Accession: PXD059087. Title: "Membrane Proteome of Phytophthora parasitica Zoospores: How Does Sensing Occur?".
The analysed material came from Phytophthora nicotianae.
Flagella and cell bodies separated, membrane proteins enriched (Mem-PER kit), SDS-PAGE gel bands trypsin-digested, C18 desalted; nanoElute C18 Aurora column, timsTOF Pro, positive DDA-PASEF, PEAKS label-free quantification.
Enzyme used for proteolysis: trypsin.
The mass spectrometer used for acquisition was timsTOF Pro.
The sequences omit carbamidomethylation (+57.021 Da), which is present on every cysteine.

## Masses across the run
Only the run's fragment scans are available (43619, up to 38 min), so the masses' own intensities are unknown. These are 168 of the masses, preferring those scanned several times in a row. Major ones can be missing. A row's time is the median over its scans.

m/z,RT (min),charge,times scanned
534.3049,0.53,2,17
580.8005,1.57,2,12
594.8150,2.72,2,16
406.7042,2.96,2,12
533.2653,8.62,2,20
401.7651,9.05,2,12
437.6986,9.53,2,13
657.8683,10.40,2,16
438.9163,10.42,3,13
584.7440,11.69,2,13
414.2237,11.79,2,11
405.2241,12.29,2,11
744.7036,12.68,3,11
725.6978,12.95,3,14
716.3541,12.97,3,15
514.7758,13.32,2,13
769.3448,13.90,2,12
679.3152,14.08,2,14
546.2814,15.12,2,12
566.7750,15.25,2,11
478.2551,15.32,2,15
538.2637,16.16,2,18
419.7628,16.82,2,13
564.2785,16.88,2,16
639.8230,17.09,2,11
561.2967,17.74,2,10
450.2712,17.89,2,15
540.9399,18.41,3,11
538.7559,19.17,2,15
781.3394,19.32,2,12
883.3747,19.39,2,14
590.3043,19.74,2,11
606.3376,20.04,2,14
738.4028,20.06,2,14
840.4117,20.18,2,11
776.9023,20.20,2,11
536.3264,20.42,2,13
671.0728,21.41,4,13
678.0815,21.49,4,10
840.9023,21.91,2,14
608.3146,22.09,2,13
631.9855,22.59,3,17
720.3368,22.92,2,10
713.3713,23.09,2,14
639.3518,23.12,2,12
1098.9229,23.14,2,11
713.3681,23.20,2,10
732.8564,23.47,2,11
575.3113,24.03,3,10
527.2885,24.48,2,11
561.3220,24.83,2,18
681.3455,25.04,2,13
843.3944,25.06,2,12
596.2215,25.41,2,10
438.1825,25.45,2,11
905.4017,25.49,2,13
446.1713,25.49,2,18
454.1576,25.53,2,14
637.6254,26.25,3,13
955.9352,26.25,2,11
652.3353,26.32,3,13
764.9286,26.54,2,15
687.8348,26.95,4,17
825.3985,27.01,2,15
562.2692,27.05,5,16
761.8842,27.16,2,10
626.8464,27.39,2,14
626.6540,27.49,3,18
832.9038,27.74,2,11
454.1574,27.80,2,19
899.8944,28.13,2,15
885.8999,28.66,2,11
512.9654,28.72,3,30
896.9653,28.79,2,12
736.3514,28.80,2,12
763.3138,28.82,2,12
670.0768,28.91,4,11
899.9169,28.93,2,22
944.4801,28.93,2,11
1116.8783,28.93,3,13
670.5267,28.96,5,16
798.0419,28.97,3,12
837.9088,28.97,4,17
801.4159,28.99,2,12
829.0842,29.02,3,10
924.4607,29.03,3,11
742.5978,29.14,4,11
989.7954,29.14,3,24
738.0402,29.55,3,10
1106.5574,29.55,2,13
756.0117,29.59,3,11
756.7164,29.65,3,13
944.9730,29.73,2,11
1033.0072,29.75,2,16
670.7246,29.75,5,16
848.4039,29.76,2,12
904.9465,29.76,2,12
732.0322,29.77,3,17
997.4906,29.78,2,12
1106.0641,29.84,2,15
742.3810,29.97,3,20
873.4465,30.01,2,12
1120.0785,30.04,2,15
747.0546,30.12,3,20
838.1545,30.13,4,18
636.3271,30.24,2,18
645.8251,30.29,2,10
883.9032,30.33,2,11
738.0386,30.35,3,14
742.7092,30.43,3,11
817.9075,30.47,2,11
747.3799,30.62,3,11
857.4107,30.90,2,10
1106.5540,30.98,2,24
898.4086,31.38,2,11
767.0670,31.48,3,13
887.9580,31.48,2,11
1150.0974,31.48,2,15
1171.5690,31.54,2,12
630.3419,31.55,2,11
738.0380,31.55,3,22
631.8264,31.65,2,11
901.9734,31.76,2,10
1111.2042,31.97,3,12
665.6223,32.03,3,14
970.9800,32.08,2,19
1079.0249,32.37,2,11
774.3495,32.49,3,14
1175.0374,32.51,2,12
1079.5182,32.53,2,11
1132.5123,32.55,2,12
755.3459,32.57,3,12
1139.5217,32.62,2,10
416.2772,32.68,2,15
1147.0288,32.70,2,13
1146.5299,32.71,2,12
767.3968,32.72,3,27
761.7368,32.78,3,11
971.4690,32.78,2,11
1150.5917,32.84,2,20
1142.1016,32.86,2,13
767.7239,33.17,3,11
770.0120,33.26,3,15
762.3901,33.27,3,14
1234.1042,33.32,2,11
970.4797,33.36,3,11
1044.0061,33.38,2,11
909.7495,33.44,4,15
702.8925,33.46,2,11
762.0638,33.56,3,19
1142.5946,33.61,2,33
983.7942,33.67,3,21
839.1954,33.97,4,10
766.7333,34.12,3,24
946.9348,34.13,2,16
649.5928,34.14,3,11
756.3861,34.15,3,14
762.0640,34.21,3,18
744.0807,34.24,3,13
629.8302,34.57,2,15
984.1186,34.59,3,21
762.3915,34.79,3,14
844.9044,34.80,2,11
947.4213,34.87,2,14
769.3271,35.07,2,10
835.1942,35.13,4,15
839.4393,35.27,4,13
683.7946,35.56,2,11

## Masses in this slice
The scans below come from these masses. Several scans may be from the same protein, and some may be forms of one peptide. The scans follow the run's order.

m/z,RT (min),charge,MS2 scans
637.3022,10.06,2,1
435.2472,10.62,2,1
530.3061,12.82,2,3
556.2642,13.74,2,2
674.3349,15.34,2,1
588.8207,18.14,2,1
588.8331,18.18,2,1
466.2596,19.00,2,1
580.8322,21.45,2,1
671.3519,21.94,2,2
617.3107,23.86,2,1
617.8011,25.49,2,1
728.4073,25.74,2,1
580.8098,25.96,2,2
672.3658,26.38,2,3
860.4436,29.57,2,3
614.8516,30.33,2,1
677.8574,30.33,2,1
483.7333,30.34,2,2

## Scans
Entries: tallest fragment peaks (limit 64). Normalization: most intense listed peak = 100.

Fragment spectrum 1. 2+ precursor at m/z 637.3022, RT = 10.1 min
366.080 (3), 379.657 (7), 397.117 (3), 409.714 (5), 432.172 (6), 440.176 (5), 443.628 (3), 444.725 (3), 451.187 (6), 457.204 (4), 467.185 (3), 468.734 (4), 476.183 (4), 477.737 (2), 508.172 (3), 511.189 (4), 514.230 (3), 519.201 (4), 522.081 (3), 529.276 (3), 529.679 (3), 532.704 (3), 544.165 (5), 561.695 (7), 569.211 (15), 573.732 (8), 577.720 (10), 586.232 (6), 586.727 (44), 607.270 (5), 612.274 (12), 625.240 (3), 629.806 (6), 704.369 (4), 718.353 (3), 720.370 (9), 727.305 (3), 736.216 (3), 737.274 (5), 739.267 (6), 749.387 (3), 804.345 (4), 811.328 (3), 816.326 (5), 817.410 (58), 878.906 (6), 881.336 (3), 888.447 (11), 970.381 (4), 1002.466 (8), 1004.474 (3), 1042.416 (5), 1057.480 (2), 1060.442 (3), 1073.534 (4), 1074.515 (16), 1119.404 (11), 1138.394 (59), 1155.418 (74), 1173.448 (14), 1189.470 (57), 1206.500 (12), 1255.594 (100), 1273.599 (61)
Ion assignments: y5 (607.27), y7 +PL (817.41), y8 +A (888.45), y8 2+ (444.73), y10 +AD (1074.52), b5 (457.20), y10-NH3 (1057.48), b5-NH3 (440.18), precursor (1273.60)
Putative peptide: QAADAPLSESER (confidence 90%)

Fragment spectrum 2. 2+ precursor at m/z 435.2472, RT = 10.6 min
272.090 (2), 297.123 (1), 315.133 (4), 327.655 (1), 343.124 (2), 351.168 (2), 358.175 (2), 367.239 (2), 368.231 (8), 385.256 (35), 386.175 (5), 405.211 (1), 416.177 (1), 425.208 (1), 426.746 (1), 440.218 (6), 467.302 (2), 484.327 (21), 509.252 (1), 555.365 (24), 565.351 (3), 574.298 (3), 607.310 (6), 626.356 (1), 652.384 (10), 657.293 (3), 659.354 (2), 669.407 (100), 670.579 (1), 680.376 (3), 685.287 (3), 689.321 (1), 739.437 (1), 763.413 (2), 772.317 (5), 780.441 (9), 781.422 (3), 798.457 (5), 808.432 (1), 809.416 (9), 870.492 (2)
Ion assignments: y3 +PLR (385.26), y4 +V (484.33), y5 +A (555.37), y6 +N (669.41), y7 +E (798.46), b3 +AEN (315.13), b4 +A (386.18), y3-NH3 (368.23), y4-NH3 (467.30), y6-NH3 (652.38), y7-H2O (780.44), y7-NH3 (781.42), b3-H2O (297.12), a4 (358.18)
Putative peptide: AENAVPLR (confidence 99%)

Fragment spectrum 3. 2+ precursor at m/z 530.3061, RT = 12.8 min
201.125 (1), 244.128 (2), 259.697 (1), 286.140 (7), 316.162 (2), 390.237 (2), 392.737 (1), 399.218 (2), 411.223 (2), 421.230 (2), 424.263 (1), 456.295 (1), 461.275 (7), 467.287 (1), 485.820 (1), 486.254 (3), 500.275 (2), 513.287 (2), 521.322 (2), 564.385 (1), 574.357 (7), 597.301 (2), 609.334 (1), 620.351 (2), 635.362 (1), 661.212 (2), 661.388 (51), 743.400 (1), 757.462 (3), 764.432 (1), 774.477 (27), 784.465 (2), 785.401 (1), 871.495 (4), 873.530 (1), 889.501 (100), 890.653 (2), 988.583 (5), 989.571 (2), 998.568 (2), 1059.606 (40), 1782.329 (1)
Ion assignments: y3 +DKK (390.24), y4 +A (461.28), y5 +L (574.36), y6 +S (661.39), y7 +I (774.48), y8 +D (889.50), y9 +V (988.58), b3 +AVD (286.14), b4 +I (399.22), b5 +S (486.25), b8 +LAD (785.40), y8-H2O (871.50), precursor (1059.61), internal-IS (201.13), internal-DK (244.13)
Putative peptide: AVDISLADKK (confidence 99%)

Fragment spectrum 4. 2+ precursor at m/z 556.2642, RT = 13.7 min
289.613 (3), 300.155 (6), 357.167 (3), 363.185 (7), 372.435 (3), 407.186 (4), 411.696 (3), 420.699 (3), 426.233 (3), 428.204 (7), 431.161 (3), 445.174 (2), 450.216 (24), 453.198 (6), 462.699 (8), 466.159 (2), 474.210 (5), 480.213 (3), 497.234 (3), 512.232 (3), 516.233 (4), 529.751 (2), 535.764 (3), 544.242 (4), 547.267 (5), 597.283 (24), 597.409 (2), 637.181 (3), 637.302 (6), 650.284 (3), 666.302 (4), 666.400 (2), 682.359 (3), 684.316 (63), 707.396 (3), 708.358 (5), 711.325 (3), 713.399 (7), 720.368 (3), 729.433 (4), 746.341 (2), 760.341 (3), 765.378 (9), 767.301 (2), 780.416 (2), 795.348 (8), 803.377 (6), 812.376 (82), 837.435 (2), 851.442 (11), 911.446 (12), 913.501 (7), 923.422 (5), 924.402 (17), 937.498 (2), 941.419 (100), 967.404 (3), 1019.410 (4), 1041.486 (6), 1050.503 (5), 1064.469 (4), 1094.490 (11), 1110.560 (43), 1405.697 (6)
Ion assignments: y3 +GMR (363.19), y4 +S (450.22), y5 +F (597.28), y6 +S (684.32), y7 +Q (812.38), y8 +E (941.42), b3 +AVE (300.16), y6-H2O (666.30), y7-NH3 (795.35), y8-NH3 (924.40), y8-NH3 2+ (462.70), y9-NH3 2+ (512.23), b5-H2O (497.23), precursor-H2O 2+ (547.27)
Putative peptide: AVEQSFSGMR (confidence 99%)

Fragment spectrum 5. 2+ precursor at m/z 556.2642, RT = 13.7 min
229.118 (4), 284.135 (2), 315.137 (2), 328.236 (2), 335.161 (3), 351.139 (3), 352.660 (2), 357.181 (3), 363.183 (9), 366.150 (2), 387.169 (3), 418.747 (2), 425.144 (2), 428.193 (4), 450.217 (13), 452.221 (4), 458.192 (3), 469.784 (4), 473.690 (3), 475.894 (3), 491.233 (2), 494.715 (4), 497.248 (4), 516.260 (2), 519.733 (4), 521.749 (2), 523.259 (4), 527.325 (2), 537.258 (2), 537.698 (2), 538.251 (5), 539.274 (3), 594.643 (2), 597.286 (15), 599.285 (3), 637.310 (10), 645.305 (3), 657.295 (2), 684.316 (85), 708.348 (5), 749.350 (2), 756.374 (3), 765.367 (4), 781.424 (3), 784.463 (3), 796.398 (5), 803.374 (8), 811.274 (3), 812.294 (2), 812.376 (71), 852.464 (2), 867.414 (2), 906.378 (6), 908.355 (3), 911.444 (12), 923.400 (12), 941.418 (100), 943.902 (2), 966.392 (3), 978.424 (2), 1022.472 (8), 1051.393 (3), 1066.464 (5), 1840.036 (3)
Same precursor as scan 4 and at about the same time. The peaks in common include that scan's y3, y4, y5, y6, y7 and y8.
Ion assignments: y3 +GMR (363.18), y4 +S (450.22), y5 +F (597.29), y6 +S (684.32), y7 +Q (812.38), y8 +E (941.42), b7 (749.35), y8-H2O (923.40), y9-H2O (1022.47), internal-VE (229.12), internal-VEQ (357.18)
Putative peptide: AVEQSFSGMR (confidence 99%)

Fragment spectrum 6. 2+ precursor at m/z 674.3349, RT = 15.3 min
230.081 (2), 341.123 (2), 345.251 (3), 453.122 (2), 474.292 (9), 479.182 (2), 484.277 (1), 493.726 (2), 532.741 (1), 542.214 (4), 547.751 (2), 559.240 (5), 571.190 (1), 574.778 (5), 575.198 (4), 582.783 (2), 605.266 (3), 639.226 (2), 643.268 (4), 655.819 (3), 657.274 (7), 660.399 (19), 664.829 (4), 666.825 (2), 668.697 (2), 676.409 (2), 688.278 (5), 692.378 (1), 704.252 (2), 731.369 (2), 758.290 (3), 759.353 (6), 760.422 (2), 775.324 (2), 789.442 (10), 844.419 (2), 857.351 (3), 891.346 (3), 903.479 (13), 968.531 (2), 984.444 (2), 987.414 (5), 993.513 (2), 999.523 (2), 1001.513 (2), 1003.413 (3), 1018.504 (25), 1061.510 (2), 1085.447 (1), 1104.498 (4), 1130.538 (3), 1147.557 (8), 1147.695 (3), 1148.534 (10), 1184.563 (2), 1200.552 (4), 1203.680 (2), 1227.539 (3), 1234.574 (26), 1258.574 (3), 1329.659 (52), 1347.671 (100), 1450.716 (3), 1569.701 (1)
Ion assignments: y3 +VVK (345.25), y4 +E (474.29), y6 +SV (660.40), y7 +E (789.44), y8 +N (903.48), y9 +D (1018.50), y10 +E (1147.56), y11 +S (1234.57), b5 (559.24), b6 +E (688.28), b7 +S (775.32), b9 +VE (1003.41), y10-NH3 (1130.54), b5-NH3 (542.21), b7-NH3 (758.29), b8-NH3 (857.35), b10-NH3 (1085.45), precursor (1347.67)
Putative peptide: LSEDNESVEVVK (confidence 99%)

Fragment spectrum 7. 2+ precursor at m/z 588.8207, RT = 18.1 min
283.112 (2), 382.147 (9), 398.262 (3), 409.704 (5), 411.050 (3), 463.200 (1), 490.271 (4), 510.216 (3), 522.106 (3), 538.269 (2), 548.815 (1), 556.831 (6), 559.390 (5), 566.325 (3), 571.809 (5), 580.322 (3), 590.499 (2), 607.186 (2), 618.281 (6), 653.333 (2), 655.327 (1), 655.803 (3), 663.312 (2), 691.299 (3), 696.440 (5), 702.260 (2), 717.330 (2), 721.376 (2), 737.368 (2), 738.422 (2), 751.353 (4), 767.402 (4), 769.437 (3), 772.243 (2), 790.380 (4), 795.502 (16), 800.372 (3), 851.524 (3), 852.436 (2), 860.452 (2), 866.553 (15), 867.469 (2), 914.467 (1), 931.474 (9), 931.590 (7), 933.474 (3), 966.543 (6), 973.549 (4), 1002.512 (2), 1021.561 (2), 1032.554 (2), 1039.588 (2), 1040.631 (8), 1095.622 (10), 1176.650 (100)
Ion assignments: y5 (559.39), y6 +H (696.44), y7 +V (795.50), y7 2+ (398.26), y8 +A (866.55), b3 +M[Oxidation]YA (382.15), b5 +VH (618.28), b6 +V (717.33), b7 2+ +T (409.70), b8 +L (931.47), b4-H2O (463.20), b7-H2O (800.37), b9-CH4SO (966.54), a2 (283.11), precursor-CH4SO 2+ (556.83), precursor-NH3 2+ (580.32), precursor (1176.65)
Putative peptide: M[Oxidation]YAVHVTLVK (confidence 90%)

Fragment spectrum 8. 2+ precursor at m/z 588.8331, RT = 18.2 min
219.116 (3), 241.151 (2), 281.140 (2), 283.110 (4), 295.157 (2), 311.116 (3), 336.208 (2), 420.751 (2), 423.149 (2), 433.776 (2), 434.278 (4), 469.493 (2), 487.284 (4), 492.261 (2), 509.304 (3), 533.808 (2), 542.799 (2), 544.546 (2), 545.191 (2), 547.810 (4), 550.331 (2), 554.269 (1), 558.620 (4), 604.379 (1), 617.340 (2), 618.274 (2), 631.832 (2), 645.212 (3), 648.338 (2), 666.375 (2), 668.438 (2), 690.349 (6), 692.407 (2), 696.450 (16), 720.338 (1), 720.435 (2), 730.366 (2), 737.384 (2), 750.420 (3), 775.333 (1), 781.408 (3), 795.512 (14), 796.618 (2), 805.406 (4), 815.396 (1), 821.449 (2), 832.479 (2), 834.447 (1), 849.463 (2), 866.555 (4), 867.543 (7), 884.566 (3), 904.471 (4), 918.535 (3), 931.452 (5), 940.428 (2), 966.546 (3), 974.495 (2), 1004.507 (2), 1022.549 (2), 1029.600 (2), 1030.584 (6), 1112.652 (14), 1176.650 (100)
The same precursor as scan 7 and at about the same time. Shared peaks include scan 7's b5, y6, y7 and y8.
Ion assignments: y6 (696.45), y7 +V (795.51), y8 +A (866.56), y8 2+ (433.78), y9 +Y (1029.60), b5 (618.27), b8 +VTL (931.45), b9-CH4SO (966.55), a2 (283.11), precursor (1176.65)
Putative peptide: M[Oxidation]YAVHVTLVK (confidence 90%)

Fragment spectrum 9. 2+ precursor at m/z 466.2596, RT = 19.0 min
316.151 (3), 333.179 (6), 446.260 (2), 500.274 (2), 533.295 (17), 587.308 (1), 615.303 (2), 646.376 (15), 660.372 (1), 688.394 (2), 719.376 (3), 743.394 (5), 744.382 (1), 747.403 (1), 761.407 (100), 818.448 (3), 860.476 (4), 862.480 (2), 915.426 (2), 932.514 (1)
Relative to scan 3, the neutral mass is about 128.09 Da lighter. Moved by the same mass: scan 3's y4 to 333.18 (y3 here), y5 to 446.26 (y4 here), y6 to 533.30 (y5 here), y7 to 646.38 (y6 here), y8 to 761.41 (y7 here).
Ion assignments: y3 +ADK (333.18), y4 +L (446.26), y5 +S (533.30), y6 +I (646.38), y7 +D (761.41), y8 +V (860.48), y3-NH3 (316.15), y7-H2O (743.39), y7-NH3 (744.38)
Putative peptide: AVDISLADK (confidence 99%)

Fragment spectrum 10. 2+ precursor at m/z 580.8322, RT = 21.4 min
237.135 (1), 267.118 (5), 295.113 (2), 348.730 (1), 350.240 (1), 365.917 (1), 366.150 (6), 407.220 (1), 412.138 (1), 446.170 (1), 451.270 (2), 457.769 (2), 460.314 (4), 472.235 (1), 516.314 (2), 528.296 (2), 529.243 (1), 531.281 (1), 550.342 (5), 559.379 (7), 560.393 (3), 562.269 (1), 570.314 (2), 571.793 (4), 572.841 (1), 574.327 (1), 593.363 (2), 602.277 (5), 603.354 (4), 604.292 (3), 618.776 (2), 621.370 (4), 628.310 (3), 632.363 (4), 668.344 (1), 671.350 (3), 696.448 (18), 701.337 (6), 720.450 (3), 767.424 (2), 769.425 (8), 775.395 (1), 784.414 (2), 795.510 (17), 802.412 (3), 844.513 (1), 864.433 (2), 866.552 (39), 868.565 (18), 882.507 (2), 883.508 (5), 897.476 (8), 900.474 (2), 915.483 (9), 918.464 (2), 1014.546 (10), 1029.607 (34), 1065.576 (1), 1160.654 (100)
Against scan 7, this peptide measures about 15.98 Da lighter. The peaks in common include scan 7's y5, y6, y7 and y8. Shifted by that mass: scan 7's b6 to 701.34, b8 to 915.48.
Ion assignments: y4 (460.31), y5 +V (559.38), y6 +H (696.45), y6 2+ (348.73), y7 +V (795.51), y8 +A (866.55), y9 +Y (1029.61), b2 +MY (295.11), b3 +A (366.15), b5 +VH (602.28), b6 +V (701.34), b8 +TL (915.48), b9 +V (1014.55), b8-H2O (897.48), a2 (267.12), precursor (1160.65), internal-VH (237.14), internal-HVTL (451.27)
Putative peptide: MYAVHVTLVK (confidence 99%)
Another precursor seems to contribute: DYLHVIASDK, 2+, precursor 580.80. Ions: b4 (529.24), b5 (628.31), y6 (632.36), y7 (769.43), y8 (882.51)

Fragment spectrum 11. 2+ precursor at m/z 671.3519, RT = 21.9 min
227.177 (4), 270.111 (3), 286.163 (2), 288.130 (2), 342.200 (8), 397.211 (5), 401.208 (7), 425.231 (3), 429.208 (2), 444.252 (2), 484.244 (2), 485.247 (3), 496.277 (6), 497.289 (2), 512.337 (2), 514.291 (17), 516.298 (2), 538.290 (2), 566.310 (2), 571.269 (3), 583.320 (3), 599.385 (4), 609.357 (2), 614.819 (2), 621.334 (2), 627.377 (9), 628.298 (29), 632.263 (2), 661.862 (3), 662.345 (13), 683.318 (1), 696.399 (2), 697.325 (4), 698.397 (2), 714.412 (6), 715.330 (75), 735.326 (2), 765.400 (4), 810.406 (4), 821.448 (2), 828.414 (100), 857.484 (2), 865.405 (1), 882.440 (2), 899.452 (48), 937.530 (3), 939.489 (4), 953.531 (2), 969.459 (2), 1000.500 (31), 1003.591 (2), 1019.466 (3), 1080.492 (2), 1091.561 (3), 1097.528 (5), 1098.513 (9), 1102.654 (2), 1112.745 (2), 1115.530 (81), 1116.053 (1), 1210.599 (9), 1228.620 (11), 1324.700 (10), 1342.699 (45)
Ion assignments: y3 +YSK (397.21), y4 +S (484.24), y6 +GS (628.30), y7 +S (715.33), y8 +L (828.41), y9 +A (899.45), y10 +T (1000.50), y11 +D (1115.53), y12 +L (1228.62), b2 +LL (227.18), b5 +DTA (514.29), b6 +L (627.38), b7 +S (714.41), y7-H2O (697.33), y8-H2O (810.41), y11-H2O (1097.53), y11-NH3 (1098.51), y12-H2O (1210.60), b5-H2O (496.28), b7-H2O (696.40), a6 (599.39), precursor-H2O 2+ (662.35), internal-LDTA (401.21)
Putative peptide: LLDTALSGSSYSK (confidence 99%)

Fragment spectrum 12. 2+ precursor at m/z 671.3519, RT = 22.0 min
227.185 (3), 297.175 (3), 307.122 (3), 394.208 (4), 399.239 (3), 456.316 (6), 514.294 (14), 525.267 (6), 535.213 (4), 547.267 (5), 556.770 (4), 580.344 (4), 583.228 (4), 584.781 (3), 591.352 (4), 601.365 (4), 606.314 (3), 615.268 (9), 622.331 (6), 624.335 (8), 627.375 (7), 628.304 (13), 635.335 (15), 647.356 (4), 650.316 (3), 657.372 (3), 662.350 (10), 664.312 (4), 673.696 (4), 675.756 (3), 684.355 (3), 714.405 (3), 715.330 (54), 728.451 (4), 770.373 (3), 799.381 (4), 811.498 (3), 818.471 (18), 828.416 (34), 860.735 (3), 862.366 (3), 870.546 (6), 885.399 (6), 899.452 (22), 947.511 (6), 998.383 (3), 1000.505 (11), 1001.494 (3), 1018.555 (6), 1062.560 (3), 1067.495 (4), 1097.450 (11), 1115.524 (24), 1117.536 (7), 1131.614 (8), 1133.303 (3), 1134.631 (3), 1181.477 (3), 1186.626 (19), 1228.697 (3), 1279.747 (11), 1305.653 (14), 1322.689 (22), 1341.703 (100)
Same precursor as scan 11 and at about the same time. Shared peaks include scan 11's b6, b7, y6, y7, y8, y9, y10 and y11.
Ion assignments: y6 (628.30), y7 +S (715.33), y8 +L (828.42), y9 +A (899.45), y10 +T (1000.51), y11 +D (1115.52), b5 (514.29), b6 +L (627.38), b7 +S (714.41), precursor-H2O 2+ (662.35), precursor (1341.70)
Putative peptide: LLDTALSGSSYSK (confidence 99%)

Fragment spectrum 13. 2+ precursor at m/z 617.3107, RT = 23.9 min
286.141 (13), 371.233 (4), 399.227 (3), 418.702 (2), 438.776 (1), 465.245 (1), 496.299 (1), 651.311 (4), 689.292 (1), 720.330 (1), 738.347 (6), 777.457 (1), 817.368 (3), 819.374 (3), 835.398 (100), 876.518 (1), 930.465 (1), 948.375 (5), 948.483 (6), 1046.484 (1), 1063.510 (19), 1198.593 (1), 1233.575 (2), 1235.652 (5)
Ion assignments: y4 (465.25), y6 +AD (651.31), y7 +S (738.35), y8 +P (835.40), y9 +L (948.48), y10 +D (1063.51), b3 +AVD (286.14), b4 +L (399.23), y7-H2O (720.33), y9-H2O (930.47), y10-NH3 (1046.48), a4 (371.23)
Putative peptide: AVDLPSADFNGK (confidence 99%)

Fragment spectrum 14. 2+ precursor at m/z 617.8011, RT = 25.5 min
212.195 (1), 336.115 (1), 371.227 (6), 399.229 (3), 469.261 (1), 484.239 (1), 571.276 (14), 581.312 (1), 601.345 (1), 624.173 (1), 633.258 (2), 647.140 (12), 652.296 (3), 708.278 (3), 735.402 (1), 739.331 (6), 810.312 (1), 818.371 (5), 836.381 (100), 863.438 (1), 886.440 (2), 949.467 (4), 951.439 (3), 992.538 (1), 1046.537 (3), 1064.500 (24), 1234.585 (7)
Against scan 13, the neutral mass is about 0.98 Da heavier. Shared peaks include scan 13's b4. Shifted by that mass: scan 13's y6 to 652.30, y7 to 739.33, y8 to 836.38, y9 to 949.47, y10 to 1064.50.
Ion assignments: y6 (652.30), y7 +S (739.33), y8 +P (836.38), y9 +L (949.47), y10 +D (1064.50), b4 (399.23), y8-H2O (818.37), internal-PSADFN[Deamidated] (633.26)
Putative peptide: AVDLPSADFN[Deamidated]GK (confidence 80%)

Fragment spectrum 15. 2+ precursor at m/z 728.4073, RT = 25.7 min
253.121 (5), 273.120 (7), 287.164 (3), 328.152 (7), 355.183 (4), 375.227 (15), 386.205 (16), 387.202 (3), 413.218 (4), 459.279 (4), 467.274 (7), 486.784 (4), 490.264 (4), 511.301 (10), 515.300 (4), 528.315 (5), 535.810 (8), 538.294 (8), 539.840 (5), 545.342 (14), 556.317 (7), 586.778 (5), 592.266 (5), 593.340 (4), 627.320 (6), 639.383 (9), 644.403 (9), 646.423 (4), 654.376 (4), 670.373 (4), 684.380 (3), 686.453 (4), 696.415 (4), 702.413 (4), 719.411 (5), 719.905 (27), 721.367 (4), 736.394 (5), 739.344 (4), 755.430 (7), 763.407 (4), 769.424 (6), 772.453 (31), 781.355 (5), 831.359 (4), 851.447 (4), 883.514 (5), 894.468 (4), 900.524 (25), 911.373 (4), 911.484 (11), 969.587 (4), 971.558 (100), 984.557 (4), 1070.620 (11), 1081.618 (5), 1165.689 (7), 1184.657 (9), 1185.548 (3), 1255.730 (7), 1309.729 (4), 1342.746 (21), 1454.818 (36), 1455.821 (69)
Ion assignments: y3 +EVK (375.23), y5 +AV (545.34), y6 +V (644.40), y7 +Q (772.45), y8 +Q (900.52), y9 +A (971.56), y10 +V (1070.62), y10 2+ (535.81), y11 +N (1184.66), y12 +A (1255.73), y13 +S (1342.75), b4 (386.21), b6 +VA (556.32), b7 +Q (684.38), b9 +QV (911.48), b11 +AV (1081.62), b13 +EV (1309.73), y5-NH3 (528.32), y7-NH3 (755.43), b5-H2O (467.27), b6-H2O (538.29), b9-NH3 (894.47), precursor-H2O 2+ (719.41), precursor-NH3 2+ (719.91), precursor (1455.82), internal-SAN (273.12), internal-NVAQ (413.22)
Putative peptide: ISANVAQQVAVEVK (confidence 90%)

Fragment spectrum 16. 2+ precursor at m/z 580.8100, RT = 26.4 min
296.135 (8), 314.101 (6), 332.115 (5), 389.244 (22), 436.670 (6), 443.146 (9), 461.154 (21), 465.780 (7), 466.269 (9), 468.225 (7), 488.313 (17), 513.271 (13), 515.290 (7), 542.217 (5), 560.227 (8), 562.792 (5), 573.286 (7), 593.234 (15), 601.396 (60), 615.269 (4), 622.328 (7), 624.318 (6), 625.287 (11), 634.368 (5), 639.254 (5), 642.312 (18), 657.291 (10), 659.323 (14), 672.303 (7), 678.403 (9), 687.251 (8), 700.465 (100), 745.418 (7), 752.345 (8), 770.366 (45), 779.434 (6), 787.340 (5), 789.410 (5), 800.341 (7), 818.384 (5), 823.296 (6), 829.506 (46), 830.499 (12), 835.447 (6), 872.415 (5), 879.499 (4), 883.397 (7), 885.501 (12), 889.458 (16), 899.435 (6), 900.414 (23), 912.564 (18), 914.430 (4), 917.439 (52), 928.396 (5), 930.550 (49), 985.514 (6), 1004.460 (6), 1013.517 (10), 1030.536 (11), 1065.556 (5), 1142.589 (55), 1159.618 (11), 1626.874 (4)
Ion assignments: y3 +LEK (389.24), y4 +V (488.31), y5 +I (601.40), y6 +V (700.47), y7 +E (829.51), y8 +T (930.55), y8 2+ (465.78), b3 +DDT (332.12), b4 +E (461.15), b5 +V (560.23), y8-H2O (912.56), b3-H2O (314.10), b4-H2O (443.15), b5-H2O (542.22)
Putative peptide: DDTEVIVLEK (confidence 99%)

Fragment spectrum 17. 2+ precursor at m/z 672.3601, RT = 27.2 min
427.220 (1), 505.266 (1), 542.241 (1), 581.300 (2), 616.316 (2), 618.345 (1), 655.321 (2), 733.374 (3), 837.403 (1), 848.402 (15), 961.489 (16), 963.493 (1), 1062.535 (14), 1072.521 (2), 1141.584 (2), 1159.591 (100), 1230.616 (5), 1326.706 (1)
Ion assignments: y5 (505.27), y6 +L (618.35), y7 +D (733.37), y8 +D (848.40), y9 +I (961.49), y10 +T (1062.54), y11 +P (1159.59), y12 +A (1230.62), y11-H2O (1141.58), internal-PTID (427.22)
Putative peptide: LAPTIDDLSEAAK (confidence 99%)

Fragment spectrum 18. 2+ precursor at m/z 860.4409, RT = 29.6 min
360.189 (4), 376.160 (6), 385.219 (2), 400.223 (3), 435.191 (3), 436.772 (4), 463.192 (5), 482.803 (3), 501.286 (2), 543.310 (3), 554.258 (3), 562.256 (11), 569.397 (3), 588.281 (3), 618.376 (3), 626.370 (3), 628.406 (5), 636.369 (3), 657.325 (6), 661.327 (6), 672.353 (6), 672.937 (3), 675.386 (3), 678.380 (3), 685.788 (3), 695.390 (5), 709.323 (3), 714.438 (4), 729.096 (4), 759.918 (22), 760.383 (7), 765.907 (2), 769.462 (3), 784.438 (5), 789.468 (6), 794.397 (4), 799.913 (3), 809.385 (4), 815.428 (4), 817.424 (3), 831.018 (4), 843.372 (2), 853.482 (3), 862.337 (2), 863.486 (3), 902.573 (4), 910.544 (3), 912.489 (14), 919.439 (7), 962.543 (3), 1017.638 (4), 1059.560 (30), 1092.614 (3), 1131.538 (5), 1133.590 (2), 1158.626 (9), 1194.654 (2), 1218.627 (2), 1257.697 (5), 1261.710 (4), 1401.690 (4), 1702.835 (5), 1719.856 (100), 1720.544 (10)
Ion assignments: y3 +THK (385.22), y7 (784.44), y8 +Q (912.49), y9 +F (1059.56), y10 +V (1158.63), y11 +V (1257.70), b5 (562.26), b6 +V (661.33), internal-LANT (400.22)
Putative peptide: SDPYVVFQLANTTHK (confidence 90%)

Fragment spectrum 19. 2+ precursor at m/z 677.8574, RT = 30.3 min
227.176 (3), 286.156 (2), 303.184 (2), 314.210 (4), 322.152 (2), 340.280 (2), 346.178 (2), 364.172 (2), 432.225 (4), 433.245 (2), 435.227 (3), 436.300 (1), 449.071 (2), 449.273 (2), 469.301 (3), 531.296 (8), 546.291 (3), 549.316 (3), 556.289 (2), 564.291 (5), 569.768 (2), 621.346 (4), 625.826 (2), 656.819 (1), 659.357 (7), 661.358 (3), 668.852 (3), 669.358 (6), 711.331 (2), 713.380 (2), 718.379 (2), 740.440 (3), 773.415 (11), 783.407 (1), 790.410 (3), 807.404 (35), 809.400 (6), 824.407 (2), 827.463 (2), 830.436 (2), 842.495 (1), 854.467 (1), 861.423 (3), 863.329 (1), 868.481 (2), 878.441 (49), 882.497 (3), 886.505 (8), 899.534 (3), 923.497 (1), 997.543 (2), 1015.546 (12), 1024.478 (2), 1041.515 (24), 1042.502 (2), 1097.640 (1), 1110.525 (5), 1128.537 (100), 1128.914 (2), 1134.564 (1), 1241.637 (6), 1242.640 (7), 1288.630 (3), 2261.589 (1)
Ion assignments: y2 +QR (303.18), y3 +E (432.23), y4 +V (531.30), y6 +EF (807.40), y7 +A (878.44), y8 +Y (1041.52), y9 +S (1128.54), y10 +L (1241.64), b2 +IL (227.18), b3 +S (314.21), b7 (824.41), b8 +V (923.50), y2-NH3 (286.16), y7-NH3 (861.42), y8-NH3 (1024.48), y9-H2O (1110.53), b6-H2O (659.36), precursor-H2O 2+ (668.85), precursor-NH3 2+ (669.36), internal-LSYA (435.23), y10 M+1 (1242.64)
Putative peptide: ILSYAEFVEQR (confidence 99%)

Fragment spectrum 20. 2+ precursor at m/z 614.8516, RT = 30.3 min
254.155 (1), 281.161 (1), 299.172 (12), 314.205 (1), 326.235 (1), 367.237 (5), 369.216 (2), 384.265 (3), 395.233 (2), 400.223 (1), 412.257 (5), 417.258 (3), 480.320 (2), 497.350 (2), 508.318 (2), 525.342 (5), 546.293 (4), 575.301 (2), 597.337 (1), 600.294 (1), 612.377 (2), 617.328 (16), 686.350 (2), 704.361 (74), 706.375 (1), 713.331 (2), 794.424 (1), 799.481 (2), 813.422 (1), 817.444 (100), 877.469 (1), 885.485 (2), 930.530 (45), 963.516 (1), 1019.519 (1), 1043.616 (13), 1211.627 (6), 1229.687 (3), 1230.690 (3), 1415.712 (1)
Ion assignments: y4 (546.29), y5 +A (617.33), y6 +S (704.36), y7 +L (817.44), y8 +L (930.53), y9 +L (1043.62), b3 +ANL (299.17), b4 +L (412.26), b5 +L (525.34), b6 +S (612.38), y3-NH3 (400.22), y6-H2O (686.35), b3-H2O (281.16), b4-NH3 (395.23), b5-NH3 (508.32), a4 (384.27), a5 (497.35)
Putative peptide: ANLLLSAELER (confidence 99%)

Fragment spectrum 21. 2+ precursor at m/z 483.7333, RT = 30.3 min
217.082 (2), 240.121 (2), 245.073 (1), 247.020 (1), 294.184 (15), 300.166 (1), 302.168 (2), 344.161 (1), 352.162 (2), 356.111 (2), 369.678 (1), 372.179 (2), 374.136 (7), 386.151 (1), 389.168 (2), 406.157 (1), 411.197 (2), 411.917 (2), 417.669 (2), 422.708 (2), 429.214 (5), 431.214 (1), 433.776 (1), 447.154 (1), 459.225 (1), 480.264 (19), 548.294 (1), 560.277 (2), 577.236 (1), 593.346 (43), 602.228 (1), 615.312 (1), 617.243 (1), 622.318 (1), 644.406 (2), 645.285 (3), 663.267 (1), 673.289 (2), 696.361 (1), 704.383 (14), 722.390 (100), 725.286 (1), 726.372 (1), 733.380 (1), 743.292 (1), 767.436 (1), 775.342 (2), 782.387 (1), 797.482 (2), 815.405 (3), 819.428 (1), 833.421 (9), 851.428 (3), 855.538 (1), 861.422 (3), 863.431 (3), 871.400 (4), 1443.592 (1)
Ion assignments: y2 +FK (294.18), y3 +W (480.26), y4 +L (593.35), y5 +E (722.39), y6 +E (851.43), b2 +DE (245.07), b5 +ELW (673.29), y5-H2O (704.38), y6-H2O (833.42), b3-H2O (356.11), a2 (217.08), internal-EEL (372.18), internal-ELW (429.21)
Putative peptide: DEELWFK (confidence 99%)

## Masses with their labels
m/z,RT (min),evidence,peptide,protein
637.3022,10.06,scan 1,QAADAPLSESER,ADF-H domain-containing protein (W2FLS1)
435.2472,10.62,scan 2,AENAVPLR,60S ribosomal protein L28 (W2ICR5)
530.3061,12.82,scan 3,AVDISLADKK,60S ribosomal protein L28 (W2ICR5)
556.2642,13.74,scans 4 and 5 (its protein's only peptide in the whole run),AVEQSFSGMR,Uncharacterized protein (A0A0W8CCE2) (rests on one peptide)
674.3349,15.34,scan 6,LSEDNESVEVVK,ADF-H domain-containing protein (W2FLS1)
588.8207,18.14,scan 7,M[Oxidation]YAVHVTLVK,Multiple C2 and transmembrane domain-containing protein 1 (W2M7H2)
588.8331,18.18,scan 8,M[Oxidation]YAVHVTLVK,Multiple C2 and transmembrane domain-containing protein 1 (W2M7H2)
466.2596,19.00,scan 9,AVDISLADK,60S ribosomal protein L28 (W2ICR5)
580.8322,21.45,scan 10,MYAVHVTLVK,Multiple C2 and transmembrane domain-containing protein 1 (W2M7H2)
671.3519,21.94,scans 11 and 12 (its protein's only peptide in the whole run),LLDTALSGSSYSK,Cystatin domain-containing protein (W2HU25) (rests on one peptide)
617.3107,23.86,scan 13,AVDLPSADFNGK,Multiple C2 and transmembrane domain-containing protein 1 (W2M7H2)
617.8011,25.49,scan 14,AVDLPSADFN[Deamidated]GK (uncertain),"Multiple C2 and transmembrane domain-containing protein 1 (W2M7H2), if the peptide is right"
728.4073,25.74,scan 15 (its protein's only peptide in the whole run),ISANVAQQVAVEVK,White protein (A0A0W8BX67) (rests on one peptide)
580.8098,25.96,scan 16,DDTEVIVLEK,Apoptosis-inducing factor B (A0A0W8CCA1)
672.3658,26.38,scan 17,LAPTIDDLSEAAK,Myosin protein (W2LUB4)
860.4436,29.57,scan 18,SDPYVVFQLANTTHK,Multiple C2 and transmembrane domain-containing protein 1 (W2M7H2)
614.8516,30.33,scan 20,ANLLLSAELER,ADF-H domain-containing protein (W2FLS1)
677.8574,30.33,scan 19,ILSYAEFVEQR,Myosin protein (W2LUB4)
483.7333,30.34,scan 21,DEELWFK,"Cytochrome c peroxidase, mitochondrial (W2JJN3)"

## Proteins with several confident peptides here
- Scans 1, 6 and 20: 3 peptides of ADF-H domain-containing protein (L914_21432, W2FLS1). These scans cover residues 4-14, 107-118 and 167-178 of its 308 residues.
- Scans 2, 3 and 9: 3 peptides of 60S ribosomal protein L28 (AM587_10017076, W2ICR5). These scans cover residues 49-58 and 75-82 of its 139 residues.
- Scans 7, 8, 10, 13 and 18: 3 peptides of Multiple C2 and transmembrane domain-containing protein 1 (AM587_10016040, W2M7H2). These scans cover residues 1-37 of its 131 residues. Scan 14 may belong here too.
- Scans 17 and 19: 2 peptides of Myosin protein (AM587_10012841, W2LUB4). These scans cover residues 56-68 and 131-141 of its 363 residues.